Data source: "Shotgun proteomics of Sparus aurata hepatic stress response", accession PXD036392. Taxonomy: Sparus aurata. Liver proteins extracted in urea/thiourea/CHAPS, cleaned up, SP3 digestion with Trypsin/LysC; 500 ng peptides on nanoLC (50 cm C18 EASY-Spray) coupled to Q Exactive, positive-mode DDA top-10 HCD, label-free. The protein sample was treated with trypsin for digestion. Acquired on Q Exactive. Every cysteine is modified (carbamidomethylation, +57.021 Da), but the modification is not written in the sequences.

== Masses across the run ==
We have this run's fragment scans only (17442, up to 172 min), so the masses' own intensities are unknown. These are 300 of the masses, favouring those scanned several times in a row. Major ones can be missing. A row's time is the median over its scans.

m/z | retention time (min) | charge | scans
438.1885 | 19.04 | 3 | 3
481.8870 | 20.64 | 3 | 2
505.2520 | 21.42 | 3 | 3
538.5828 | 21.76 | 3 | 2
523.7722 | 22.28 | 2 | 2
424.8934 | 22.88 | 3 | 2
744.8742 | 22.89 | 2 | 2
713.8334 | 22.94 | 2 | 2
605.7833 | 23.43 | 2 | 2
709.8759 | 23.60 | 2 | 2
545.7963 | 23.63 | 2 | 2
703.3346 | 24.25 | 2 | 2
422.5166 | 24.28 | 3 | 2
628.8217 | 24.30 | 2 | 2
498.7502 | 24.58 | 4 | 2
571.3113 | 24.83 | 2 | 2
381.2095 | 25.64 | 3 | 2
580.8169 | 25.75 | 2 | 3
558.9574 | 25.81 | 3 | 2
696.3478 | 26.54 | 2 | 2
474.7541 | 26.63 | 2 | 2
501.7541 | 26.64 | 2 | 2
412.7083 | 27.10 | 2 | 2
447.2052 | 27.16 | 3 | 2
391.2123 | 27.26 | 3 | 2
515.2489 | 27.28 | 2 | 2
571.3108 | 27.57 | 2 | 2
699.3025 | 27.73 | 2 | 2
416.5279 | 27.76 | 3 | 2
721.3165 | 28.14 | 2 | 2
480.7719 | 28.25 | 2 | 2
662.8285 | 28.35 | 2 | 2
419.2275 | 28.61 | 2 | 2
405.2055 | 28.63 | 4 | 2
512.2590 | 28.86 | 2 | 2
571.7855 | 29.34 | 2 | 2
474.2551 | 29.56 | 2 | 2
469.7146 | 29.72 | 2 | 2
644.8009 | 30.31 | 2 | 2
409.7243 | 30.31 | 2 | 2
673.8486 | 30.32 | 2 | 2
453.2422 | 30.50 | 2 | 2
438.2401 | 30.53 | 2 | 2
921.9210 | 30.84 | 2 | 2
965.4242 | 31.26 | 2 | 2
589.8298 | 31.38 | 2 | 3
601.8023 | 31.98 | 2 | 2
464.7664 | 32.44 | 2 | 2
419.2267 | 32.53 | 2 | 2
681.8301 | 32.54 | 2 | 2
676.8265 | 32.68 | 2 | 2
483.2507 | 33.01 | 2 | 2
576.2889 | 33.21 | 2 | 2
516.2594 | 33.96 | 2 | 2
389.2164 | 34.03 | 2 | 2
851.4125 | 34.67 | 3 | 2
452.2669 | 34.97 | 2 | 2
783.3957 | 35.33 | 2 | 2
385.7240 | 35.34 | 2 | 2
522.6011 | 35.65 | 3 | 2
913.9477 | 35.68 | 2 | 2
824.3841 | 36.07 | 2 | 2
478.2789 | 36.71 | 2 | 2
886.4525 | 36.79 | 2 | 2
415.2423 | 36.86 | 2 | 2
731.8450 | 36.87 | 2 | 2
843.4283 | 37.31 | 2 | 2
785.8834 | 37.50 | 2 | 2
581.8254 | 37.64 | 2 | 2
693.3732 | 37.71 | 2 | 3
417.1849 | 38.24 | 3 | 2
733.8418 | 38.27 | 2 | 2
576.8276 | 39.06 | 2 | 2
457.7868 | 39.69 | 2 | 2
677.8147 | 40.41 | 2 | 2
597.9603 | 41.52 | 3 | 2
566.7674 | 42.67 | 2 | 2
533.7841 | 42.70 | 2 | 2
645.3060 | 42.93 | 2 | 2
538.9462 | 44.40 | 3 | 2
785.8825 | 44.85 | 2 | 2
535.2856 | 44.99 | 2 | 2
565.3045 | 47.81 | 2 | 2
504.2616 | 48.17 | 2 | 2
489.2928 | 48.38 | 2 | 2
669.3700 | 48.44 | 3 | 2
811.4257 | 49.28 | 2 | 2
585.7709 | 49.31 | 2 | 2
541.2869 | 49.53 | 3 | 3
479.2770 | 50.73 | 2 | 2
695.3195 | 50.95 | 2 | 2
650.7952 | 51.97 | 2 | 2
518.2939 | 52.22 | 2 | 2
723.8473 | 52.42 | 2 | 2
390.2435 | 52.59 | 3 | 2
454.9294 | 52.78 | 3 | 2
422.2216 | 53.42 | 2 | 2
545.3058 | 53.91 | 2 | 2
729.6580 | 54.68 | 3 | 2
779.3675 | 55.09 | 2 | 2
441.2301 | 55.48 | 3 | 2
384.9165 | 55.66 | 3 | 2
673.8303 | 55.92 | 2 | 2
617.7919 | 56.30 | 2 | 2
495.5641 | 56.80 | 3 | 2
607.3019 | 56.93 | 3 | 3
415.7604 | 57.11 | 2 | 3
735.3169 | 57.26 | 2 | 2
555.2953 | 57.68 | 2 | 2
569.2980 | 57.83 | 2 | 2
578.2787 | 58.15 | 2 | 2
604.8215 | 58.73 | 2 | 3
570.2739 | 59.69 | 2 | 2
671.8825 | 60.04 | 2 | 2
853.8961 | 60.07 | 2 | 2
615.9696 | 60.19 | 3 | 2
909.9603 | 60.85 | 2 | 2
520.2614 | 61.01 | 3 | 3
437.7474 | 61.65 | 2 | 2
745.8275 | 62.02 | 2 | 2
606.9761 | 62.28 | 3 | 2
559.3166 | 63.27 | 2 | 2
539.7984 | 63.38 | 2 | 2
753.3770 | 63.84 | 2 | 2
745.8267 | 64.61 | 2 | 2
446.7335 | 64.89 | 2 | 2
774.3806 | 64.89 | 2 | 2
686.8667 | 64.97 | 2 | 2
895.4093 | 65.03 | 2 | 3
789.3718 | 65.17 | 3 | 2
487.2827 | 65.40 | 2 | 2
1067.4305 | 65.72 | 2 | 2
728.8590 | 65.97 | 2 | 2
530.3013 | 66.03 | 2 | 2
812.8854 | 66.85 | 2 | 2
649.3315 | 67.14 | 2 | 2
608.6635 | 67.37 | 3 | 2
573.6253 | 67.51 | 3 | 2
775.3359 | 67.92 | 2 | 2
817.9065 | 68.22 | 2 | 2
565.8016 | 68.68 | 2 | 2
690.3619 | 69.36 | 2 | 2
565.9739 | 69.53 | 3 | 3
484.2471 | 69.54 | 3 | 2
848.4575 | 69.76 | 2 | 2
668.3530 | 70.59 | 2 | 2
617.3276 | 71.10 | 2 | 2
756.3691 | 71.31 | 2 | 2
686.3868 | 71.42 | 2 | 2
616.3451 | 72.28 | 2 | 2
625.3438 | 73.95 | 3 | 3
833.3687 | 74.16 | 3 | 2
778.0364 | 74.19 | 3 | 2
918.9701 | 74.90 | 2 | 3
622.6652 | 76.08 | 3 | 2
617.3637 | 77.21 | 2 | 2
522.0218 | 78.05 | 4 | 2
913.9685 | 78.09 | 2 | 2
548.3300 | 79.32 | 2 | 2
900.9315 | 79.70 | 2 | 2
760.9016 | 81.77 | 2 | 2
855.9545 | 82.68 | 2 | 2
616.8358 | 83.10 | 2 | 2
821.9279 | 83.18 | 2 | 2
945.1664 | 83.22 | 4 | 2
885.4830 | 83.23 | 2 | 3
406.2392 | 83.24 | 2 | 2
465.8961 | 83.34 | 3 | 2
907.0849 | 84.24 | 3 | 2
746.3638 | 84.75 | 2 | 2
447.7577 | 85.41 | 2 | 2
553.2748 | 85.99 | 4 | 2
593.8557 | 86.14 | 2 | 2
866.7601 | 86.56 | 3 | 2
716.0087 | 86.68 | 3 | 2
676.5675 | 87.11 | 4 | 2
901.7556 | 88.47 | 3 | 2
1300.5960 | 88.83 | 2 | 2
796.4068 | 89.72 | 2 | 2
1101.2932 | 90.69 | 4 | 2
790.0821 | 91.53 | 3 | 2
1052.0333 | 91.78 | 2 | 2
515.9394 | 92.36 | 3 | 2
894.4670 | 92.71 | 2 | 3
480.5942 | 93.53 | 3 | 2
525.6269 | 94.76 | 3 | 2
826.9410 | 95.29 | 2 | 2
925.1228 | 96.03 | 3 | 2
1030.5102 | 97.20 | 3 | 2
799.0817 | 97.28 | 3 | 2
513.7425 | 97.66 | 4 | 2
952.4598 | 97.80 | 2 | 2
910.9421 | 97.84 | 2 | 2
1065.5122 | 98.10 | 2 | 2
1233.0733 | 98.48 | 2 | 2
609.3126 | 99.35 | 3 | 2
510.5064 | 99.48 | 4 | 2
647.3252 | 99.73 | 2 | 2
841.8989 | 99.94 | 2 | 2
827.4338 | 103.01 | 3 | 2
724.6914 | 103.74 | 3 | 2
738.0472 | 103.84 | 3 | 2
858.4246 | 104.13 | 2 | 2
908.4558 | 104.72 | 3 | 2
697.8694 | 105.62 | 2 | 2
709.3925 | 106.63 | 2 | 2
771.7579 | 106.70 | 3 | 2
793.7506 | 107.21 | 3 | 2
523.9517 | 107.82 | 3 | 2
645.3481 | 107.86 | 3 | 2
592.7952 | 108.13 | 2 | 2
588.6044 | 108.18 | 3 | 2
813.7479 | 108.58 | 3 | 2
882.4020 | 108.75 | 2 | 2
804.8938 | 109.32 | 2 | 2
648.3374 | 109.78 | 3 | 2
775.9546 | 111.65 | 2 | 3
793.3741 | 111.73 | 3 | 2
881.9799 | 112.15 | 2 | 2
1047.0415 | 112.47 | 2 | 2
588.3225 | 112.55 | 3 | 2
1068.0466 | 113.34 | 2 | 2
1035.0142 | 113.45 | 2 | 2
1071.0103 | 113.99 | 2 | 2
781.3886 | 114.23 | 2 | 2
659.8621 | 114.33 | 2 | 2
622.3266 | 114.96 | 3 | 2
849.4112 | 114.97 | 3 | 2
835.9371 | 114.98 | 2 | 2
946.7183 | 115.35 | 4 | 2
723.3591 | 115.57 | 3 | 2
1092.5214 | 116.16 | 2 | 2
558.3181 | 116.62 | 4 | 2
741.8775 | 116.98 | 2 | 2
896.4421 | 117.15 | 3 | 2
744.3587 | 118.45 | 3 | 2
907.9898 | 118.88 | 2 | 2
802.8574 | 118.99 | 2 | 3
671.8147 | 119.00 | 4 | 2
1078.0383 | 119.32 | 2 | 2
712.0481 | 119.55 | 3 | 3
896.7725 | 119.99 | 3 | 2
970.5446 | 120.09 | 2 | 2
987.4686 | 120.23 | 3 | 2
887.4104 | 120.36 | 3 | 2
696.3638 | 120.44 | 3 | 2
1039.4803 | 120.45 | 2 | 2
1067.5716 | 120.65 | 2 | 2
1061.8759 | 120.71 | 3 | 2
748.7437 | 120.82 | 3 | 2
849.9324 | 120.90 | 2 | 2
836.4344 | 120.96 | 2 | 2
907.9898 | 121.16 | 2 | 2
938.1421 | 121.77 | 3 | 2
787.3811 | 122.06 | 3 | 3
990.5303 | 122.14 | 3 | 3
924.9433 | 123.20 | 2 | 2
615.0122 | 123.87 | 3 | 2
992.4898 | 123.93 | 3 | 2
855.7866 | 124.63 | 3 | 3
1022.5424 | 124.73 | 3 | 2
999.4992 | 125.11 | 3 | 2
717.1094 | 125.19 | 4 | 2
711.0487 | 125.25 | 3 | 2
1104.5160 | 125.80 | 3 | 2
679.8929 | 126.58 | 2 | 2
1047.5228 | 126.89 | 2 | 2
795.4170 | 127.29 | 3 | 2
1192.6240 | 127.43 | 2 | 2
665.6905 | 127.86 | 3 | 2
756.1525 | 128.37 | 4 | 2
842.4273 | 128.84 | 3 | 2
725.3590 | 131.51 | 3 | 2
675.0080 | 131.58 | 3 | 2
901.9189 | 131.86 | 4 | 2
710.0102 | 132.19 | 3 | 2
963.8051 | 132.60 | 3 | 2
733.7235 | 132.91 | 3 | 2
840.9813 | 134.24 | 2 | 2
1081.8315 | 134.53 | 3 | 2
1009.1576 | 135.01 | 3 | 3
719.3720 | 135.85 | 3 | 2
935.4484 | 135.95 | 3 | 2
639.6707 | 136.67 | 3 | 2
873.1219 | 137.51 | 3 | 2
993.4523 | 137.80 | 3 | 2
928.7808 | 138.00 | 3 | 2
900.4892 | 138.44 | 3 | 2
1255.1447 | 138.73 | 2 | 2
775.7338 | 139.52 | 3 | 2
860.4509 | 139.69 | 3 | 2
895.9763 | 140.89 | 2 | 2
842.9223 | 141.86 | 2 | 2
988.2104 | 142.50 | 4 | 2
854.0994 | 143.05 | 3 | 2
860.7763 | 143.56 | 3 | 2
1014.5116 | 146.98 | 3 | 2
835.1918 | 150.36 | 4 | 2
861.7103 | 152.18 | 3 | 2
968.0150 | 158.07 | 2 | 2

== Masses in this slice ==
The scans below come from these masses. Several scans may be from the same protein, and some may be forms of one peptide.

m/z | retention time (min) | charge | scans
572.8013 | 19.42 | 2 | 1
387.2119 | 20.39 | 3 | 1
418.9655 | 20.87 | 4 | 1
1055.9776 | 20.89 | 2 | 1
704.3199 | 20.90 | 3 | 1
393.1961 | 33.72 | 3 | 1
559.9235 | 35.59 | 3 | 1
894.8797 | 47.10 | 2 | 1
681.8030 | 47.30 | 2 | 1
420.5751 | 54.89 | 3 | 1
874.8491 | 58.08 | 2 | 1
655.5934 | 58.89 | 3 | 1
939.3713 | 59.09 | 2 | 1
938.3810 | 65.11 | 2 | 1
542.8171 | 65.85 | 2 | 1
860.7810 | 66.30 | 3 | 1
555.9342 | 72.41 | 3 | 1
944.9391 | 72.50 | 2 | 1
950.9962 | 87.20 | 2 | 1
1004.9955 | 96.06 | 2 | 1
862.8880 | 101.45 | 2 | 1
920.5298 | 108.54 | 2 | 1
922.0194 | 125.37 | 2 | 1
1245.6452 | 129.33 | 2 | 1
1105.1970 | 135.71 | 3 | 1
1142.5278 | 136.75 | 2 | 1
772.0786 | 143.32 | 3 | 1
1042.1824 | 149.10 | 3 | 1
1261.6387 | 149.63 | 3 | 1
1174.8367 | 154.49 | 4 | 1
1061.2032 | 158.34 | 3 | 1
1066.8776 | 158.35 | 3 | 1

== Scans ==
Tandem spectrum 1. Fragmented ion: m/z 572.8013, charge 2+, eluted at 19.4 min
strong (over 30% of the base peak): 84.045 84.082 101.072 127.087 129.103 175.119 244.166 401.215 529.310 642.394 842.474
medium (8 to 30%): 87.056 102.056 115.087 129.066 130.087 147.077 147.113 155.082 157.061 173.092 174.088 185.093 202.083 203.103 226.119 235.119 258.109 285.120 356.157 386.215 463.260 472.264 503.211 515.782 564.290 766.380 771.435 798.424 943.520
Annotated peaks: 175.119 = y1 | 401.215 = y3 | 529.310 = y4 | 642.394 = y5 | 771.435 = y6 | 842.474 = y7 | 943.520 = y8 | 472.264 = y8^2 | 515.782 = y9^2 | 202.083 = b2 | 503.211 = b5 | 463.260 = y8-H2O^2 | 285.120 = b3-H2O | 356.157 = b4-H2O | 87.056 = a1 | 174.088 = a2 | 564.290 = p-NH3^2 | 155.082 = TA-H2O internal | 173.092 = TA internal | 84.045 = immonium E-H2O | 84.082 = immonium K-NH3 | 102.056 = immonium E
What it could be: {"NSTAELKPER": 0.99}
Source protein: Homogentisate 1,2-dioxygenase (HGD, A0A671WGN9)

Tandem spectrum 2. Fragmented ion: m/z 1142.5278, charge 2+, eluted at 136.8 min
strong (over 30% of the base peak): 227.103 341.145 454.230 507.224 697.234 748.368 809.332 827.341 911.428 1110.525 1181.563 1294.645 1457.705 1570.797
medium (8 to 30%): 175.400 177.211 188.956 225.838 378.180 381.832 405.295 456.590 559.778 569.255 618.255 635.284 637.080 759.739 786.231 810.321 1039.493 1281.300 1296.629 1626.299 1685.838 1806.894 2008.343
Annotated peaks: 378.180 = y3 | 507.224 = y4 | 635.284 = y5 | 748.368 = y6 | 911.428 = y7 | 1039.493 = y8 | 1110.525 = y9 | 1181.563 = y10 | 1294.645 = y11 | 1457.705 = y12 | 1570.797 = y13 | 827.341 = b7 | 618.255 = y5-NH3 | 697.234 = b6-NH3 | 809.332 = b7-H2O | 810.321 = b7-NH3 | 227.103 = PE internal | 341.145 = PEN internal | 454.230 = PENL internal
What it could be: {"EEDPENLYLAAQYLQECAK": 0.99}
Source protein: Interferon-induced protein with tetratricopeptide repeats 1-like (LOC115590993, A0A671URK2)

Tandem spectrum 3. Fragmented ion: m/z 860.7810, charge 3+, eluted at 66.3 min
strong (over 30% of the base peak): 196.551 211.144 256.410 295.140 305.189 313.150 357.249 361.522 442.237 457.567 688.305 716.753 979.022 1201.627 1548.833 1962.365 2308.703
Annotated peaks: 357.249 = y3 | 1201.627 = y11 | 1548.833 = y14 | 313.150 = b3 | 295.140 = b3-H2O | 211.144 = PL internal
What it could be: {"PSQPSQPNPVPLHPETSTTEVPIK": 0.60}
Source protein: ASPSCR1 tether for SLC2A4, UBX domain containing (aspscr1, A0A671TLF3), if the peptide is right

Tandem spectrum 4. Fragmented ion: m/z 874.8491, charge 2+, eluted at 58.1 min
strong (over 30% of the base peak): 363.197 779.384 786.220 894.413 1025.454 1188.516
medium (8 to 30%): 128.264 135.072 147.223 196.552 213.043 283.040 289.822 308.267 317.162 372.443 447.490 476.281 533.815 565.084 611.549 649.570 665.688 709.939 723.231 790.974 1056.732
Annotated peaks: 363.197 = y3 | 476.281 = y4 | 779.384 = y7 | 894.413 = y8 | 1025.454 = y9 | 1188.516 = y10
What it could be: {"EDDNSYMDSSEITSR": 0.90}
Source protein: Complement C3-like (LOC115582874, A0A671YQN5)

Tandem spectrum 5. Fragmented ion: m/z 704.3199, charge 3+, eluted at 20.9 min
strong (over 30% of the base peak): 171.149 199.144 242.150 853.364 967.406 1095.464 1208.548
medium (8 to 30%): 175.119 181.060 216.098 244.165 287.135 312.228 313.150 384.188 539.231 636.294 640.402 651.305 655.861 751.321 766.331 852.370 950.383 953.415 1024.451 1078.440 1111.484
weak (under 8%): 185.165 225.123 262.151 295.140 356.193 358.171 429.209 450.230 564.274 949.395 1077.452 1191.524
Annotated peaks: 175.119 = y1 | 636.294 = y6 | 751.321 = y7 | 852.370 = y8 | 953.415 = y9 | 1024.451 = y10 | 1111.484 = y11 | 216.098 = b2 | 287.135 = b3 | 358.171 = b4 | 429.209 = b5 | 295.140 = PTN-H2O internal | 313.150 = PTN internal | 384.188 = PTNA internal
What it could be: {"SQAAASTPTNASATTDGSSTER": 0.99}
Source protein: Glycogen synthase kinase-3 beta (GSK3B, A0A671WBZ2)
Likely co-fragmented peptide: VVLQNSDSNSTSR, charge 2, m/z 703.85; its peaks: 199.144 = b2 | 262.151 = y2 | 312.228 = b3 | 450.230 = y4 | 564.274 = y5 | 651.305 = y6 | 766.331 = y7 | 853.364 = y8 | 967.406 = y9 | 1095.464 = y10 | 1208.548 = y11

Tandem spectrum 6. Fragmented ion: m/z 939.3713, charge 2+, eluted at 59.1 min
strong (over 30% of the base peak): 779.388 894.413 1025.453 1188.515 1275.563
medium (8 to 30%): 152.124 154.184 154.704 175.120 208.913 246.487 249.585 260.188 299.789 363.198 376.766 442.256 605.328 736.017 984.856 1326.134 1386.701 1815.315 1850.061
Against scan 4, the neutral mass is about 129.04 Da heavier. The peaks in common include that scan's y3, y7, y8, y9 and y10. Shifted by that mass: scan 4's y4 to 605.328 (y5 here).
Annotated peaks: 175.120 = y1 | 363.198 = y3 | 605.328 = y5 | 779.388 = y7 | 894.413 = y8 | 1025.453 = y9 | 1188.515 = y10 | 1275.563 = y11
What it could be: {"EEDDNSYMDSSEITSR": 0.99}
Source protein: Complement C3-like (LOC115582874, A0A671YQN5)

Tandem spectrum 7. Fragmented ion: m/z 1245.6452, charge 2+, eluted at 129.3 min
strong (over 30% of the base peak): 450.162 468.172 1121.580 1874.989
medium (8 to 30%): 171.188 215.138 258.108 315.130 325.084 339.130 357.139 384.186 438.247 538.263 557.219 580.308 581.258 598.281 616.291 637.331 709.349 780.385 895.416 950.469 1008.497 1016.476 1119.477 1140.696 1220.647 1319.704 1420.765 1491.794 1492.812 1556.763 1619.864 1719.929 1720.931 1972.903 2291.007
Annotated peaks: 580.308 = y5 | 709.349 = y6 | 780.385 = y7 | 895.416 = y8 | 1008.497 = y9 | 1121.580 = y10 | 1220.647 = y11 | 1319.704 = y12 | 1420.765 = y13 | 1491.794 = y14 | 1619.864 = y15 | 1874.989 = y18 | 258.108 = b2 | 315.130 = b3 | 616.291 = b6 | 598.281 = b6-H2O | 215.138 = TL internal | 384.186 = PGTQ internal
What it could be: {"QEGSTLPGTQATVVLLDAEYGNVK": 0.99}
Source protein: Ketimine reductase mu-crystallin (CRYM, A0A671WTW6)

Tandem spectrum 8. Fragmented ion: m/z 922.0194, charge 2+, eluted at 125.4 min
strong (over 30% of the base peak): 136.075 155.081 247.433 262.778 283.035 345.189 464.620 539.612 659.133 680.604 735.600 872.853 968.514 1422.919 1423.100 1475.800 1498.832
Annotated peaks: 1498.832 = y14 | 345.189 = b3 | 968.514 = b10
What it could be: {"STRPGVAIADFVIFPPR": 0.60}
Source protein: Homogentisate 1,2-dioxygenase (HGD, A0A671WGN9), if the peptide is right

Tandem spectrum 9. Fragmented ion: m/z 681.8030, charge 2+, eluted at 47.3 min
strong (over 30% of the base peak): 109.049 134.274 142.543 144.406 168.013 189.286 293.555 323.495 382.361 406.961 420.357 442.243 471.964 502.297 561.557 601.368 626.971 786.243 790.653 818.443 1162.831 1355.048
Annotated peaks: 502.297 = y4 | 601.368 = y5
What it could be: {"EEGDDSEVDIVR": 0.60}
Source protein: 14 kDa phosphohistidine phosphatase (PHPT1, A0A671YVG0), if the peptide is right

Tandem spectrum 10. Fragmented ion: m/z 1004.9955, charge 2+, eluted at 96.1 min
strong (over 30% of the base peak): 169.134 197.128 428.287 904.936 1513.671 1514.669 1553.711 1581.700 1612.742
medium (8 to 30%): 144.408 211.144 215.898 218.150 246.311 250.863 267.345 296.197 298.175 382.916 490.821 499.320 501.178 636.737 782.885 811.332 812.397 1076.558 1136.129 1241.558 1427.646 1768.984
Annotated peaks: -
What it could be: unassigned

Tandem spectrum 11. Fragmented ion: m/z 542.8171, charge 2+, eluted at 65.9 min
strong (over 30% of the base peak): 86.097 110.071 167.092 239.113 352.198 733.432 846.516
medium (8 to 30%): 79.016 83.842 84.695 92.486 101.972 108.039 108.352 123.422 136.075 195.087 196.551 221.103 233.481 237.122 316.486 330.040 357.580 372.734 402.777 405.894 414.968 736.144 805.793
Annotated peaks: 733.432 = y6 | 846.516 = y7 | 239.113 = b2 | 352.198 = b3 | 221.103 = b2-H2O | 86.097 = immonium L/I | 110.071 = immonium H
What it could be: {"THLLLFANR": 0.90}
Source protein: Endoplasmic reticulum resident protein 27 (erp27, A0A671YHN1)

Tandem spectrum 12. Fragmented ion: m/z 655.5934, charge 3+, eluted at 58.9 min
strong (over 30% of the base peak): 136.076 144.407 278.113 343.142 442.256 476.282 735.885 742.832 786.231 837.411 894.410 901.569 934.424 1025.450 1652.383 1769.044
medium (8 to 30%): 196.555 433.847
Against scan 4, this peptide measures about 216.07 Da heavier. Recurring here: scan 4's y4, y8 and y9.
Annotated peaks: 476.282 = y4 | 894.410 = y8 | 1025.450 = y9 | 136.076 = immonium Y
What it could be: {"SEEDDNSYMDSSEITSR": 0.60}
Source protein: Complement C3-like (LOC115582874, A0A671YQN5), if the peptide is right

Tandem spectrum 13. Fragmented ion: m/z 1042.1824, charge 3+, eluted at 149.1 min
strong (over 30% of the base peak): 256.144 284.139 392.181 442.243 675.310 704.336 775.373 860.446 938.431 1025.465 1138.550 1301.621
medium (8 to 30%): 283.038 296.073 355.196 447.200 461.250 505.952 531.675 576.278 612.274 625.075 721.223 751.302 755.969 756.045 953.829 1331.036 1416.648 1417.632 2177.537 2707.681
Annotated peaks: 461.250 = y3 | 576.278 = y4 | 704.336 = y5 | 775.373 = y6 | 938.431 = y7 | 1025.465 = y8 | 1138.550 = y9 | 1301.621 = y10 | 1416.648 = y11 | 860.446 = b9-H2O | 256.144 = PW-CO internal | 284.139 = PW internal | 392.181 = YLD internal | 447.200 = PWY internal | 675.310 = PWYLD internal
What it could be: {"VTAAGYTTILSAPWYLDYISYAQDWQK": 0.90}
Source protein: a variant or close relative of Beta-hexosaminidase (HEXB, A0A671W3X0)

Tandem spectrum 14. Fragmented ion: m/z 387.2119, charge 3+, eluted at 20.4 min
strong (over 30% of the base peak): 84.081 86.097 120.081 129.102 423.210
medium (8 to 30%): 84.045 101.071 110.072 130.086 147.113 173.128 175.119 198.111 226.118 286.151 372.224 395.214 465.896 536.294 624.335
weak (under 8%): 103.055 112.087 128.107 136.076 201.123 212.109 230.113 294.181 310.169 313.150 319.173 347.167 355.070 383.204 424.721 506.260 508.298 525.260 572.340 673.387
Annotated peaks: 147.113 = y1 | 294.181 = y2 | 624.335 = y5 | 286.151 = b2 | 423.210 = b3 | 212.109 = b3^2 | 536.294 = b4 | 319.173 = b5^2 | 383.204 = b6^2 | 129.102 = y1-H2O | 130.086 = y1-NH3 | 506.260 = y4-NH3 | 310.169 = b5-H2O^2 | 424.721 = b7-H2O^2 | 395.214 = a3 | 508.298 = a4 | 230.113 = TQ internal | 84.045 = immonium E-H2O | 84.081 = immonium K-NH3 | 86.097 = immonium L/I | 101.071 = immonium Q | 110.072 = immonium H | 112.087 = immonium R-NH3 | 120.081 = immonium F
What it could be: {"REHITQTFK": 0.99}
Source protein: Complement C3-like (LOC115582874, A0A671YQN5)

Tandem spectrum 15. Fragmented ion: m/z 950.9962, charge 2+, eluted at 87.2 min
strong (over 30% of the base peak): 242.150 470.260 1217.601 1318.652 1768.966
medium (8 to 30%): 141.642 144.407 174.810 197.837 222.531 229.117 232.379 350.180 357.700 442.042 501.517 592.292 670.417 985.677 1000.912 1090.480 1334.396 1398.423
Annotated peaks: 592.292 = y6 | 1217.601 = y12 | 1318.652 = y13 | 242.150 = b2 | 470.260 = b4 | 229.117 = VE internal
What it could be: {"IQVEITPTQGEISVGDSK": 0.90}
Source protein: Neural cell adhesion molecule 1a (NCAM1, A0A671VUH6)

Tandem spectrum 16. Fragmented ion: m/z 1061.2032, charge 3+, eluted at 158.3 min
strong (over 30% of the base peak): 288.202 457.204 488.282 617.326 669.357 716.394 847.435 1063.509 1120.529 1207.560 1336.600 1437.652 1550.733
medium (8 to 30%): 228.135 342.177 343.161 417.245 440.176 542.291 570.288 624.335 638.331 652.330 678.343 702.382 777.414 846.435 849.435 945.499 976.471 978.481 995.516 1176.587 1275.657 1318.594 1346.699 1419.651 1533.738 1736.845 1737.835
Annotated peaks: 288.202 = y2 | 417.245 = y3 | 488.282 = y4 | 617.326 = y5 | 716.394 = y6 | 847.435 = y7 | 976.471 = y8 | 1063.509 = y9 | 1120.529 = y10 | 1207.560 = y11 | 1336.600 = y12 | 1437.652 = y13 | 1550.733 = y14 | 1736.845 = y16 | 228.135 = b2 | 342.177 = b3 | 457.204 = b4 | 570.288 = b5 | 669.357 = b6 | 1176.587 = b11 | 1275.657 = b12 | 1346.699 = b13 | 1318.594 = y12-H2O | 1419.651 = y13-H2O | 440.176 = b4-NH3 | 652.330 = b6-NH3 | 995.516 = b10-H2O | 542.291 = a5 | 343.161 = IND internal | 1737.835 = y16 M+1
What it could be: {"NINDLVGSSIYVAVSVLTESGSEMVEAELR": 0.99}
Source protein: a variant or close relative of Complement C3-like (LOC115582874, A0A671YQN5)

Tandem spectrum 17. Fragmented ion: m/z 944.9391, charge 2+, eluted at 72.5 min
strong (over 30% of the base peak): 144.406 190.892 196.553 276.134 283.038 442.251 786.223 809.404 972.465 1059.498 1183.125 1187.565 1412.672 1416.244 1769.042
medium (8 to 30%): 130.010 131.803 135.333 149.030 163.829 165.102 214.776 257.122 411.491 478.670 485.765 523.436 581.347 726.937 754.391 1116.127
Annotated peaks: 809.404 = y7 | 972.465 = y8 | 1059.498 = y9 | 1187.565 = y10 | 1412.672 = y12 | 276.134 = b2
What it could be: {"FQSNPQQSYSAEFEVK": 0.90}
Source protein: a variant or close relative of Complement C3-like (LOC115582874, A0A671YQN5)

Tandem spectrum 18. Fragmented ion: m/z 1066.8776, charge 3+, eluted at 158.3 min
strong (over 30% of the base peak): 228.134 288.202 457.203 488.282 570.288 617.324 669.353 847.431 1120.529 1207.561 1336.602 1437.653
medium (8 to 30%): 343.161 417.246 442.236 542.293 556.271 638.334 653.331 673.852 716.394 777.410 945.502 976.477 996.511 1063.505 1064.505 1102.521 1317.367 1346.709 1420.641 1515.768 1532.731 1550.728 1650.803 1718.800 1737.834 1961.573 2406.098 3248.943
Annotated peaks: 288.202 = y2 | 417.246 = y3 | 488.282 = y4 | 617.324 = y5 | 716.394 = y6 | 228.134 = b2 | 457.203 = b4 | 570.288 = b5 | 669.353 = b6 | 1515.768 = b15-NH3 | 542.293 = a5 | 343.161 = IND internal
What it could be: {"NINDLVGSSIYVAVSVLTESGSEM[+15.9949]VEAELR as its M+1 isotope": 0.90}
Source protein: a variant or close relative of Complement C3-like (LOC115582874, A0A671YQN5)

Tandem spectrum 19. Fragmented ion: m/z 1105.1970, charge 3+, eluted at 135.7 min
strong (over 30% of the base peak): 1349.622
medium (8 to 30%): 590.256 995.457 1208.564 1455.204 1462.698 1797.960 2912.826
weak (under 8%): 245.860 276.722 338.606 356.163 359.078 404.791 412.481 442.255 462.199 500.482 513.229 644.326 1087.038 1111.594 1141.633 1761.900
Annotated peaks: 995.457 = y7 | 1349.622 = y10 | 1462.698 = y11 | 462.199 = b4 | 590.256 = b5 | 1208.564 = b10
What it could be: {"VTM[+15.9949]NQQEFTLSAGDSLLIPEQSQYQWQR": 0.60}
Source protein: 3-hydroxyanthranilate 3,4-dioxygenase (HAAO, A0A671V7P0), if the peptide is right

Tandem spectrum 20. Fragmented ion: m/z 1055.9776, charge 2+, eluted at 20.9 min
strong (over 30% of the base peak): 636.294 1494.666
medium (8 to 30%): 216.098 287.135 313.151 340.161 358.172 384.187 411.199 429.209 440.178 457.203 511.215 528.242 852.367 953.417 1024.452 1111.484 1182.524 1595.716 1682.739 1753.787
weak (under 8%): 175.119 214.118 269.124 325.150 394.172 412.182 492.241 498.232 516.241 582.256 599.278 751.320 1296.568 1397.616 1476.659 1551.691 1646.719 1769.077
Same neutral mass as scan 5, in a different charge state and at about the same time. Shared peaks include scan 5's b5, y1, y6, y7, y8, y9, y10 and y11.
Annotated peaks: 175.119 = y1 | 492.241 = y4 | 636.294 = y6 | 751.320 = y7 | 852.367 = y8 | 953.417 = y9 | 1024.452 = y10 | 1111.484 = y11 | 1182.524 = y12 | 1296.568 = y13 | 1397.616 = y14 | 1494.666 = y15 | 1595.716 = y16 | 1682.739 = y17 | 1753.787 = y18 | 216.098 = b2 | 287.135 = b3 | 358.172 = b4 | 429.209 = b5 | 516.241 = b6 | 1476.659 = y15-H2O | 269.124 = b3-H2O | 340.161 = b4-H2O | 411.199 = b5-H2O | 412.182 = b5-NH3 | 498.232 = b6-H2O | 599.278 = b7-H2O | 214.118 = AAA internal | 313.151 = PTN internal | 384.187 = PTNA internal
What it could be: {"SQAAASTPTNASATTDGSSTER": 0.99}
Source protein: Glycogen synthase kinase-3 beta (GSK3B, A0A671WBZ2)

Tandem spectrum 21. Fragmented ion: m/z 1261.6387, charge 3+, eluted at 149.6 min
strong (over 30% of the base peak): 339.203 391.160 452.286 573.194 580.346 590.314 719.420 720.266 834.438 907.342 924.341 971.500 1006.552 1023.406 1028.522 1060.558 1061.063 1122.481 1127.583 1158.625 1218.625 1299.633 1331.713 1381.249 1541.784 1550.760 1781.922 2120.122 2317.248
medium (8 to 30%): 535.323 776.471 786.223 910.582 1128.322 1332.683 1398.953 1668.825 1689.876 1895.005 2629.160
Annotated peaks: 590.314 = y5 | 834.438 = y7 | 971.500 = y8 | 1028.522 = y9 | 1127.583 = y10 | 1299.633 = y12 | 1668.825 = y15 | 1781.922 = y16 | 1895.005 = y17 | 2120.122 = y19 | 1060.558 = y19^2 | 1158.625 = y21^2 | 924.341 = b9 | 1023.406 = b10 | 1122.481 = b11 | 573.194 = b6-H2O | 720.266 = b7-H2O | 339.203 = PQI internal | 452.286 = PQIL internal | 535.323 = PVPQI internal | 580.346 = PQILQ internal | 1061.063 = y19^2 M+1
What it could be: {"AGDSEMFDAVVLTMPVPQILQLQGDVGHMLSVEQK": 0.90}
Source protein: Renalase, FAD-dependent amine oxidase (RNLS, A0A671XG29)

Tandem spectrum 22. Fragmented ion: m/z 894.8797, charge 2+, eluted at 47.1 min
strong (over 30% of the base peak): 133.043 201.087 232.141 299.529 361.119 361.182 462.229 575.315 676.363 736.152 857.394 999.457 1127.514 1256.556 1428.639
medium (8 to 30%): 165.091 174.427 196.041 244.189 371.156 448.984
Annotated peaks: 232.141 = y2 | 361.182 = y3 | 462.229 = y4 | 575.315 = y5 | 676.363 = y6 | 999.457 = y8 | 1127.514 = y9 | 1256.556 = y10 | 1428.639 = y12 | 201.087 = b2 | 361.119 = b3 | 133.043 = immonium C(cam)
What it could be: {"AECTAEQCYTLTEGR": 0.99}
Source protein: Malic enzyme (ME1, A0A671WEK4)

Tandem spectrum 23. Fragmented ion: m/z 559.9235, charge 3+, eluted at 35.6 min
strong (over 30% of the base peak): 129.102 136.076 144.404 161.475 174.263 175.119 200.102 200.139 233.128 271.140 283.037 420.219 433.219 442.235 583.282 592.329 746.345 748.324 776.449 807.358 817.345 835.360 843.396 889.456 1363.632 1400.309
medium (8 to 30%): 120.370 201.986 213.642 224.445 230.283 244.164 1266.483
Annotated peaks: 175.119 = y1 | 420.219 = y4 | 583.282 = y5 | 746.345 = y6 | 843.396 = y7 | 433.219 = b3 | 748.324 = b6 | 835.360 = b7 | 817.345 = b7-H2O | 807.358 = a7 | 136.076 = immonium Y
What it could be: {"RFEEEGSPYYSSAR": 0.99}
Source protein: Methylcrotonoyl-CoA carboxylase beta chain, mitochondrial (MCCC2, A0A671XJV2)

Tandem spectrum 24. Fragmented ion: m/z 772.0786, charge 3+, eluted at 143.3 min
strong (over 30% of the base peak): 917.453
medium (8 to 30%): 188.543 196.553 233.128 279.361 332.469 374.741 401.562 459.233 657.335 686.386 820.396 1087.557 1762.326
Annotated peaks: 657.335 = y5 | 820.396 = y6 | 917.453 = y7 | 459.233 = y7^2 | 1087.557 = y9 | 686.386 = b7
What it could be: {"LPAALGYTQGAALGIPYFTAYR": 0.60}
Source protein: Crystallin, zeta (quinone reductase) (CRYZ, A0A671VR93), if the peptide is right

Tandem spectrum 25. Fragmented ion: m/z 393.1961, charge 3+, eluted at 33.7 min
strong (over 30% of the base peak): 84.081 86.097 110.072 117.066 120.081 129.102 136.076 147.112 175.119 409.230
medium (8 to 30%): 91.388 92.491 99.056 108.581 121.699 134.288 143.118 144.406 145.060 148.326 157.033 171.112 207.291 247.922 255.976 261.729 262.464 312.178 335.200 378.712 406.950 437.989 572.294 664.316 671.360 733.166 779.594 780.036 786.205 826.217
Annotated peaks: 175.119 = y1 | 312.178 = y2 | 409.230 = y3 | 572.294 = y4 | 671.360 = y5 | 145.060 = b2 | 117.066 = a2 | 143.118 = AV-CO internal | 171.112 = AV internal | 110.072 = immonium H | 120.081 = immonium F | 136.076 = immonium Y
What it could be: {"GSGSFAVYPHR": 0.99}
Source protein: Complement C3-like (LOC115582874, A0A671YQN5)

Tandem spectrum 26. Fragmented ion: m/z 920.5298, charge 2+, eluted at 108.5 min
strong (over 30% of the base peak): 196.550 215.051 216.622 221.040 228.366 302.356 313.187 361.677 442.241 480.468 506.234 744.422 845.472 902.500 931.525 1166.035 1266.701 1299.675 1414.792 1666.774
Annotated peaks: 744.422 = y7 | 845.472 = y8 | 902.500 = y9 | 1414.792 = y15 | 313.187 = b3
What it could be: {"QALLGAGLTLGTPATTINK": 0.90}
Source protein: acetyl-CoA C-acetyltransferase (ACAT1, A0A671W9A2)

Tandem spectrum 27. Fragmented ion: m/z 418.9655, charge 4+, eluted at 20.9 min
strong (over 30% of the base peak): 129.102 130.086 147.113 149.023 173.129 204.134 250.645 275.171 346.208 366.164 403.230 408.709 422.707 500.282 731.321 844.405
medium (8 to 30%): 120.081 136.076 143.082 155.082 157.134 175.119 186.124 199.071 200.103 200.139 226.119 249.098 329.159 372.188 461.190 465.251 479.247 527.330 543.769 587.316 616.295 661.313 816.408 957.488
Annotated peaks: 147.113 = y1 | 204.134 = y2 | 275.171 = y3 | 346.208 = y4 | 403.230 = y5 | 500.282 = y6 | 250.645 = y6^2 | 587.316 = y7 | 143.082 = b2 | 616.295 = b6 | 731.321 = b7 | 366.164 = b7^2 | 844.405 = b8 | 422.707 = b8^2 | 957.488 = b9 | 479.247 = b9^2 | 543.769 = b10^2 | 129.102 = y1-H2O | 130.086 = y1-NH3 | 186.124 = y2-H2O | 816.408 = a8 | 155.082 = PG internal | 200.103 = AQ internal | 226.119 = PGA internal | 461.190 = AHHD internal
What it could be: {"AAQAHHDIIESPGAAGK": 0.99}
Source protein: Crystallin, zeta (quinone reductase) (CRYZ, A0A671VR93)

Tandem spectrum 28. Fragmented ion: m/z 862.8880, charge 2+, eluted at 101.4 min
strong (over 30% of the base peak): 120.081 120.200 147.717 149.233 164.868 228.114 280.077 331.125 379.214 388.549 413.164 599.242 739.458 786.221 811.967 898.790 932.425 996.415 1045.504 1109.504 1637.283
Annotated peaks: 996.415 = y8 | 1109.504 = y9 | 331.125 = b3 | 932.425 = y8-CH4SO | 1045.504 = y9-CH4SO | 413.164 = b4-NH3 | 599.242 = b5-NH3
What it could be: {"QSDVWIWQM[+15.9949]EGSSR": 0.60}
Source protein: 3-hydroxyanthranilate 3,4-dioxygenase (HAAO, A0A671V7P0), if the peptide is right

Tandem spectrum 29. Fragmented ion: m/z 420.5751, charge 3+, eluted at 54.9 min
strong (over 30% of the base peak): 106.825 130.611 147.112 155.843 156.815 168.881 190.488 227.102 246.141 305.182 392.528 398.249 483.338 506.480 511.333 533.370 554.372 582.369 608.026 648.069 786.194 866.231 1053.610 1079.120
Annotated peaks: 147.112 = y1 | 305.182 = y3 | 398.249 = b4 | 511.333 = b5 | 582.369 = b6 | 483.338 = a5 | 554.372 = a6
What it could be: {"RLGALAPEFTGK": 0.90}
Source protein: Endoplasmic reticulum resident protein 27 (erp27, A0A671YHN1)

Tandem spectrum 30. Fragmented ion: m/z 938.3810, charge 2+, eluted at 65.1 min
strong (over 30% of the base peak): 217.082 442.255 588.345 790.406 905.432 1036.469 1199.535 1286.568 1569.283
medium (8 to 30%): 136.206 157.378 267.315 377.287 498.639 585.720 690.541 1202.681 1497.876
Annotated peaks: 588.345 = y5 | 790.406 = y7 | 905.432 = y8 | 1036.469 = y9 | 1199.535 = y10 | 1286.568 = y11 | 217.082 = b2
What it could be: {"SEEDESYMDSDNIVSR": 0.90}
Source protein: a variant or close relative of Complement C3-like (LOC115582874, A0A671YQN5)

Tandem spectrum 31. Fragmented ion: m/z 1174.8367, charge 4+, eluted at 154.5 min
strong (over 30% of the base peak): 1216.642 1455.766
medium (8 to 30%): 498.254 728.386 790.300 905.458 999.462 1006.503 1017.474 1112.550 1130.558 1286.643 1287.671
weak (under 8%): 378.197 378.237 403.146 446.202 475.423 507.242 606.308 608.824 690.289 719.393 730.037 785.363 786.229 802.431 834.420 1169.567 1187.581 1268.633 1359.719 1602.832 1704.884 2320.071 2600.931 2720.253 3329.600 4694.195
Annotated peaks: -
What it could be: unassigned

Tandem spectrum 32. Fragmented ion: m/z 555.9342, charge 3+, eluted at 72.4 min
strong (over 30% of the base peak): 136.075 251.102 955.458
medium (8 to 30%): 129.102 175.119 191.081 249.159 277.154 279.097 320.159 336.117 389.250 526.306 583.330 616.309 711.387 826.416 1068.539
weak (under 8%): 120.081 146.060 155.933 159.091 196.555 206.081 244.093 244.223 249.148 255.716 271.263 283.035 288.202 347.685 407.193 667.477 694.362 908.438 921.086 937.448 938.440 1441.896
Annotated peaks: 175.119 = y1 | 288.202 = y2 | 389.250 = y3 | 526.306 = y4 | 583.330 = y5 | 711.387 = y6 | 826.416 = y7 | 955.458 = y8 | 1068.539 = y9 | 616.309 = y10^2 | 279.097 = b2 | 336.117 = b3 | 347.685 = y6-NH3^2 | 937.448 = y8-H2O | 251.102 = a2 | 244.093 = DQ internal | 249.159 = YL-CO internal | 277.154 = YL internal | 320.159 = YGV internal | 136.075 = immonium Y
What it could be: {"DYGVYLEDQGHTLR": 0.99}
Source protein: thioredoxin-dependent peroxiredoxin (PRDX4, A0A671TQ81)

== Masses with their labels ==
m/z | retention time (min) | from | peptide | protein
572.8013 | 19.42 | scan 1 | NSTAELKPER | HGD
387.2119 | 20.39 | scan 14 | REHITQTFK | Complement C3-like (A0A671YQN5)
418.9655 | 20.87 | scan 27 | AAQAHHDIIESPGAAGK | CRYZ
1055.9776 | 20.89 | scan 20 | SQAAASTPTNASATTDGSSTER | GSK3B
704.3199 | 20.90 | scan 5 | SQAAASTPTNASATTDGSSTER | GSK3B
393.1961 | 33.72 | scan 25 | GSGSFAVYPHR | Complement C3-like (A0A671YQN5)
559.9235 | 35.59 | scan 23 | RFEEEGSPYYSSAR | MCCC2
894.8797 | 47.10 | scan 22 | AECTAEQCYTLTEGR | ME1
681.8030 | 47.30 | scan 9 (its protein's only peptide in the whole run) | EEGDDSEVDIVR (uncertain) | PHPT1, if the peptide is right (rests on one peptide)
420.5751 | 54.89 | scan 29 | RLGALAPEFTGK | erp27
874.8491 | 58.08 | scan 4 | EDDNSYMDSSEITSR | Complement C3-like (A0A671YQN5)
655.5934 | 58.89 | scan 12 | SEEDDNSYMDSSEITSR (uncertain) | Complement C3-like (A0A671YQN5), if the peptide is right
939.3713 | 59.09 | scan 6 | EEDDNSYMDSSEITSR | Complement C3-like (A0A671YQN5)
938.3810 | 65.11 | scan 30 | SEEDESYMDSDNIVSR | a variant or close relative of Complement C3-like (A0A671YQN5)
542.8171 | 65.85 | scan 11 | THLLLFANR | erp27
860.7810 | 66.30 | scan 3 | PSQPSQPNPVPLHPETSTTEVPIK (uncertain) | aspscr1, if the peptide is right
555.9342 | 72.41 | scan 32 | DYGVYLEDQGHTLR | PRDX4
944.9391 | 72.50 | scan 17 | FQSNPQQSYSAEFEVK | a variant or close relative of Complement C3-like (A0A671YQN5)
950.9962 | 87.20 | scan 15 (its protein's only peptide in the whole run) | IQVEITPTQGEISVGDSK | NCAM1 (rests on one peptide)
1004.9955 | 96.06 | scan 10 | unlabelled | -
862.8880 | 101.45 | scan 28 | QSDVWIWQM[+15.9949]EGSSR (uncertain) | HAAO, if the peptide is right
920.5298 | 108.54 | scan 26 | QALLGAGLTLGTPATTINK | ACAT1
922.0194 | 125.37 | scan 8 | STRPGVAIADFVIFPPR (uncertain) | HGD, if the peptide is right
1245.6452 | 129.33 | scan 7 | QEGSTLPGTQATVVLLDAEYGNVK | CRYM
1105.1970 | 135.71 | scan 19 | VTM[+15.9949]NQQEFTLSAGDSLLIPEQSQYQWQR (uncertain) | HAAO, if the peptide is right
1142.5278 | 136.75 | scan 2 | EEDPENLYLAAQYLQECAK | Interferon-induced protein with tetratricopeptide repeats 1-like (A0A671URK2)
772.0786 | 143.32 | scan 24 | LPAALGYTQGAALGIPYFTAYR (uncertain) | CRYZ, if the peptide is right
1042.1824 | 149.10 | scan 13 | VTAAGYTTILSAPWYLDYISYAQDWQK | a variant or close relative of HEXB
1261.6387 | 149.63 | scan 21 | AGDSEMFDAVVLTMPVPQILQLQGDVGHMLSVEQK | RNLS
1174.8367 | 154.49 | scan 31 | unlabelled | -
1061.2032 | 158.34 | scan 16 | NINDLVGSSIYVAVSVLTESGSEMVEAELR | a variant or close relative of Complement C3-like (A0A671YQN5)
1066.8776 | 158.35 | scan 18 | NINDLVGSSIYVAVSVLTESGSEM[+15.9949]VEAELR as its M+1 isotope | a variant or close relative of Complement C3-like (A0A671YQN5)

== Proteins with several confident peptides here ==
- Scans 4, 6, 14, 16, 17, 18, 25 and 30: 7 peptides of Complement C3-like (LOC115582874, A0A671YQN5) or of its close relatives. Scan 12 may belong here too.
- Scans 11 and 29: 2 peptides of Endoplasmic reticulum resident protein 27 (erp27, A0A671YHN1). These scans cover residues 145-153 and 164-175 of its 254 residues.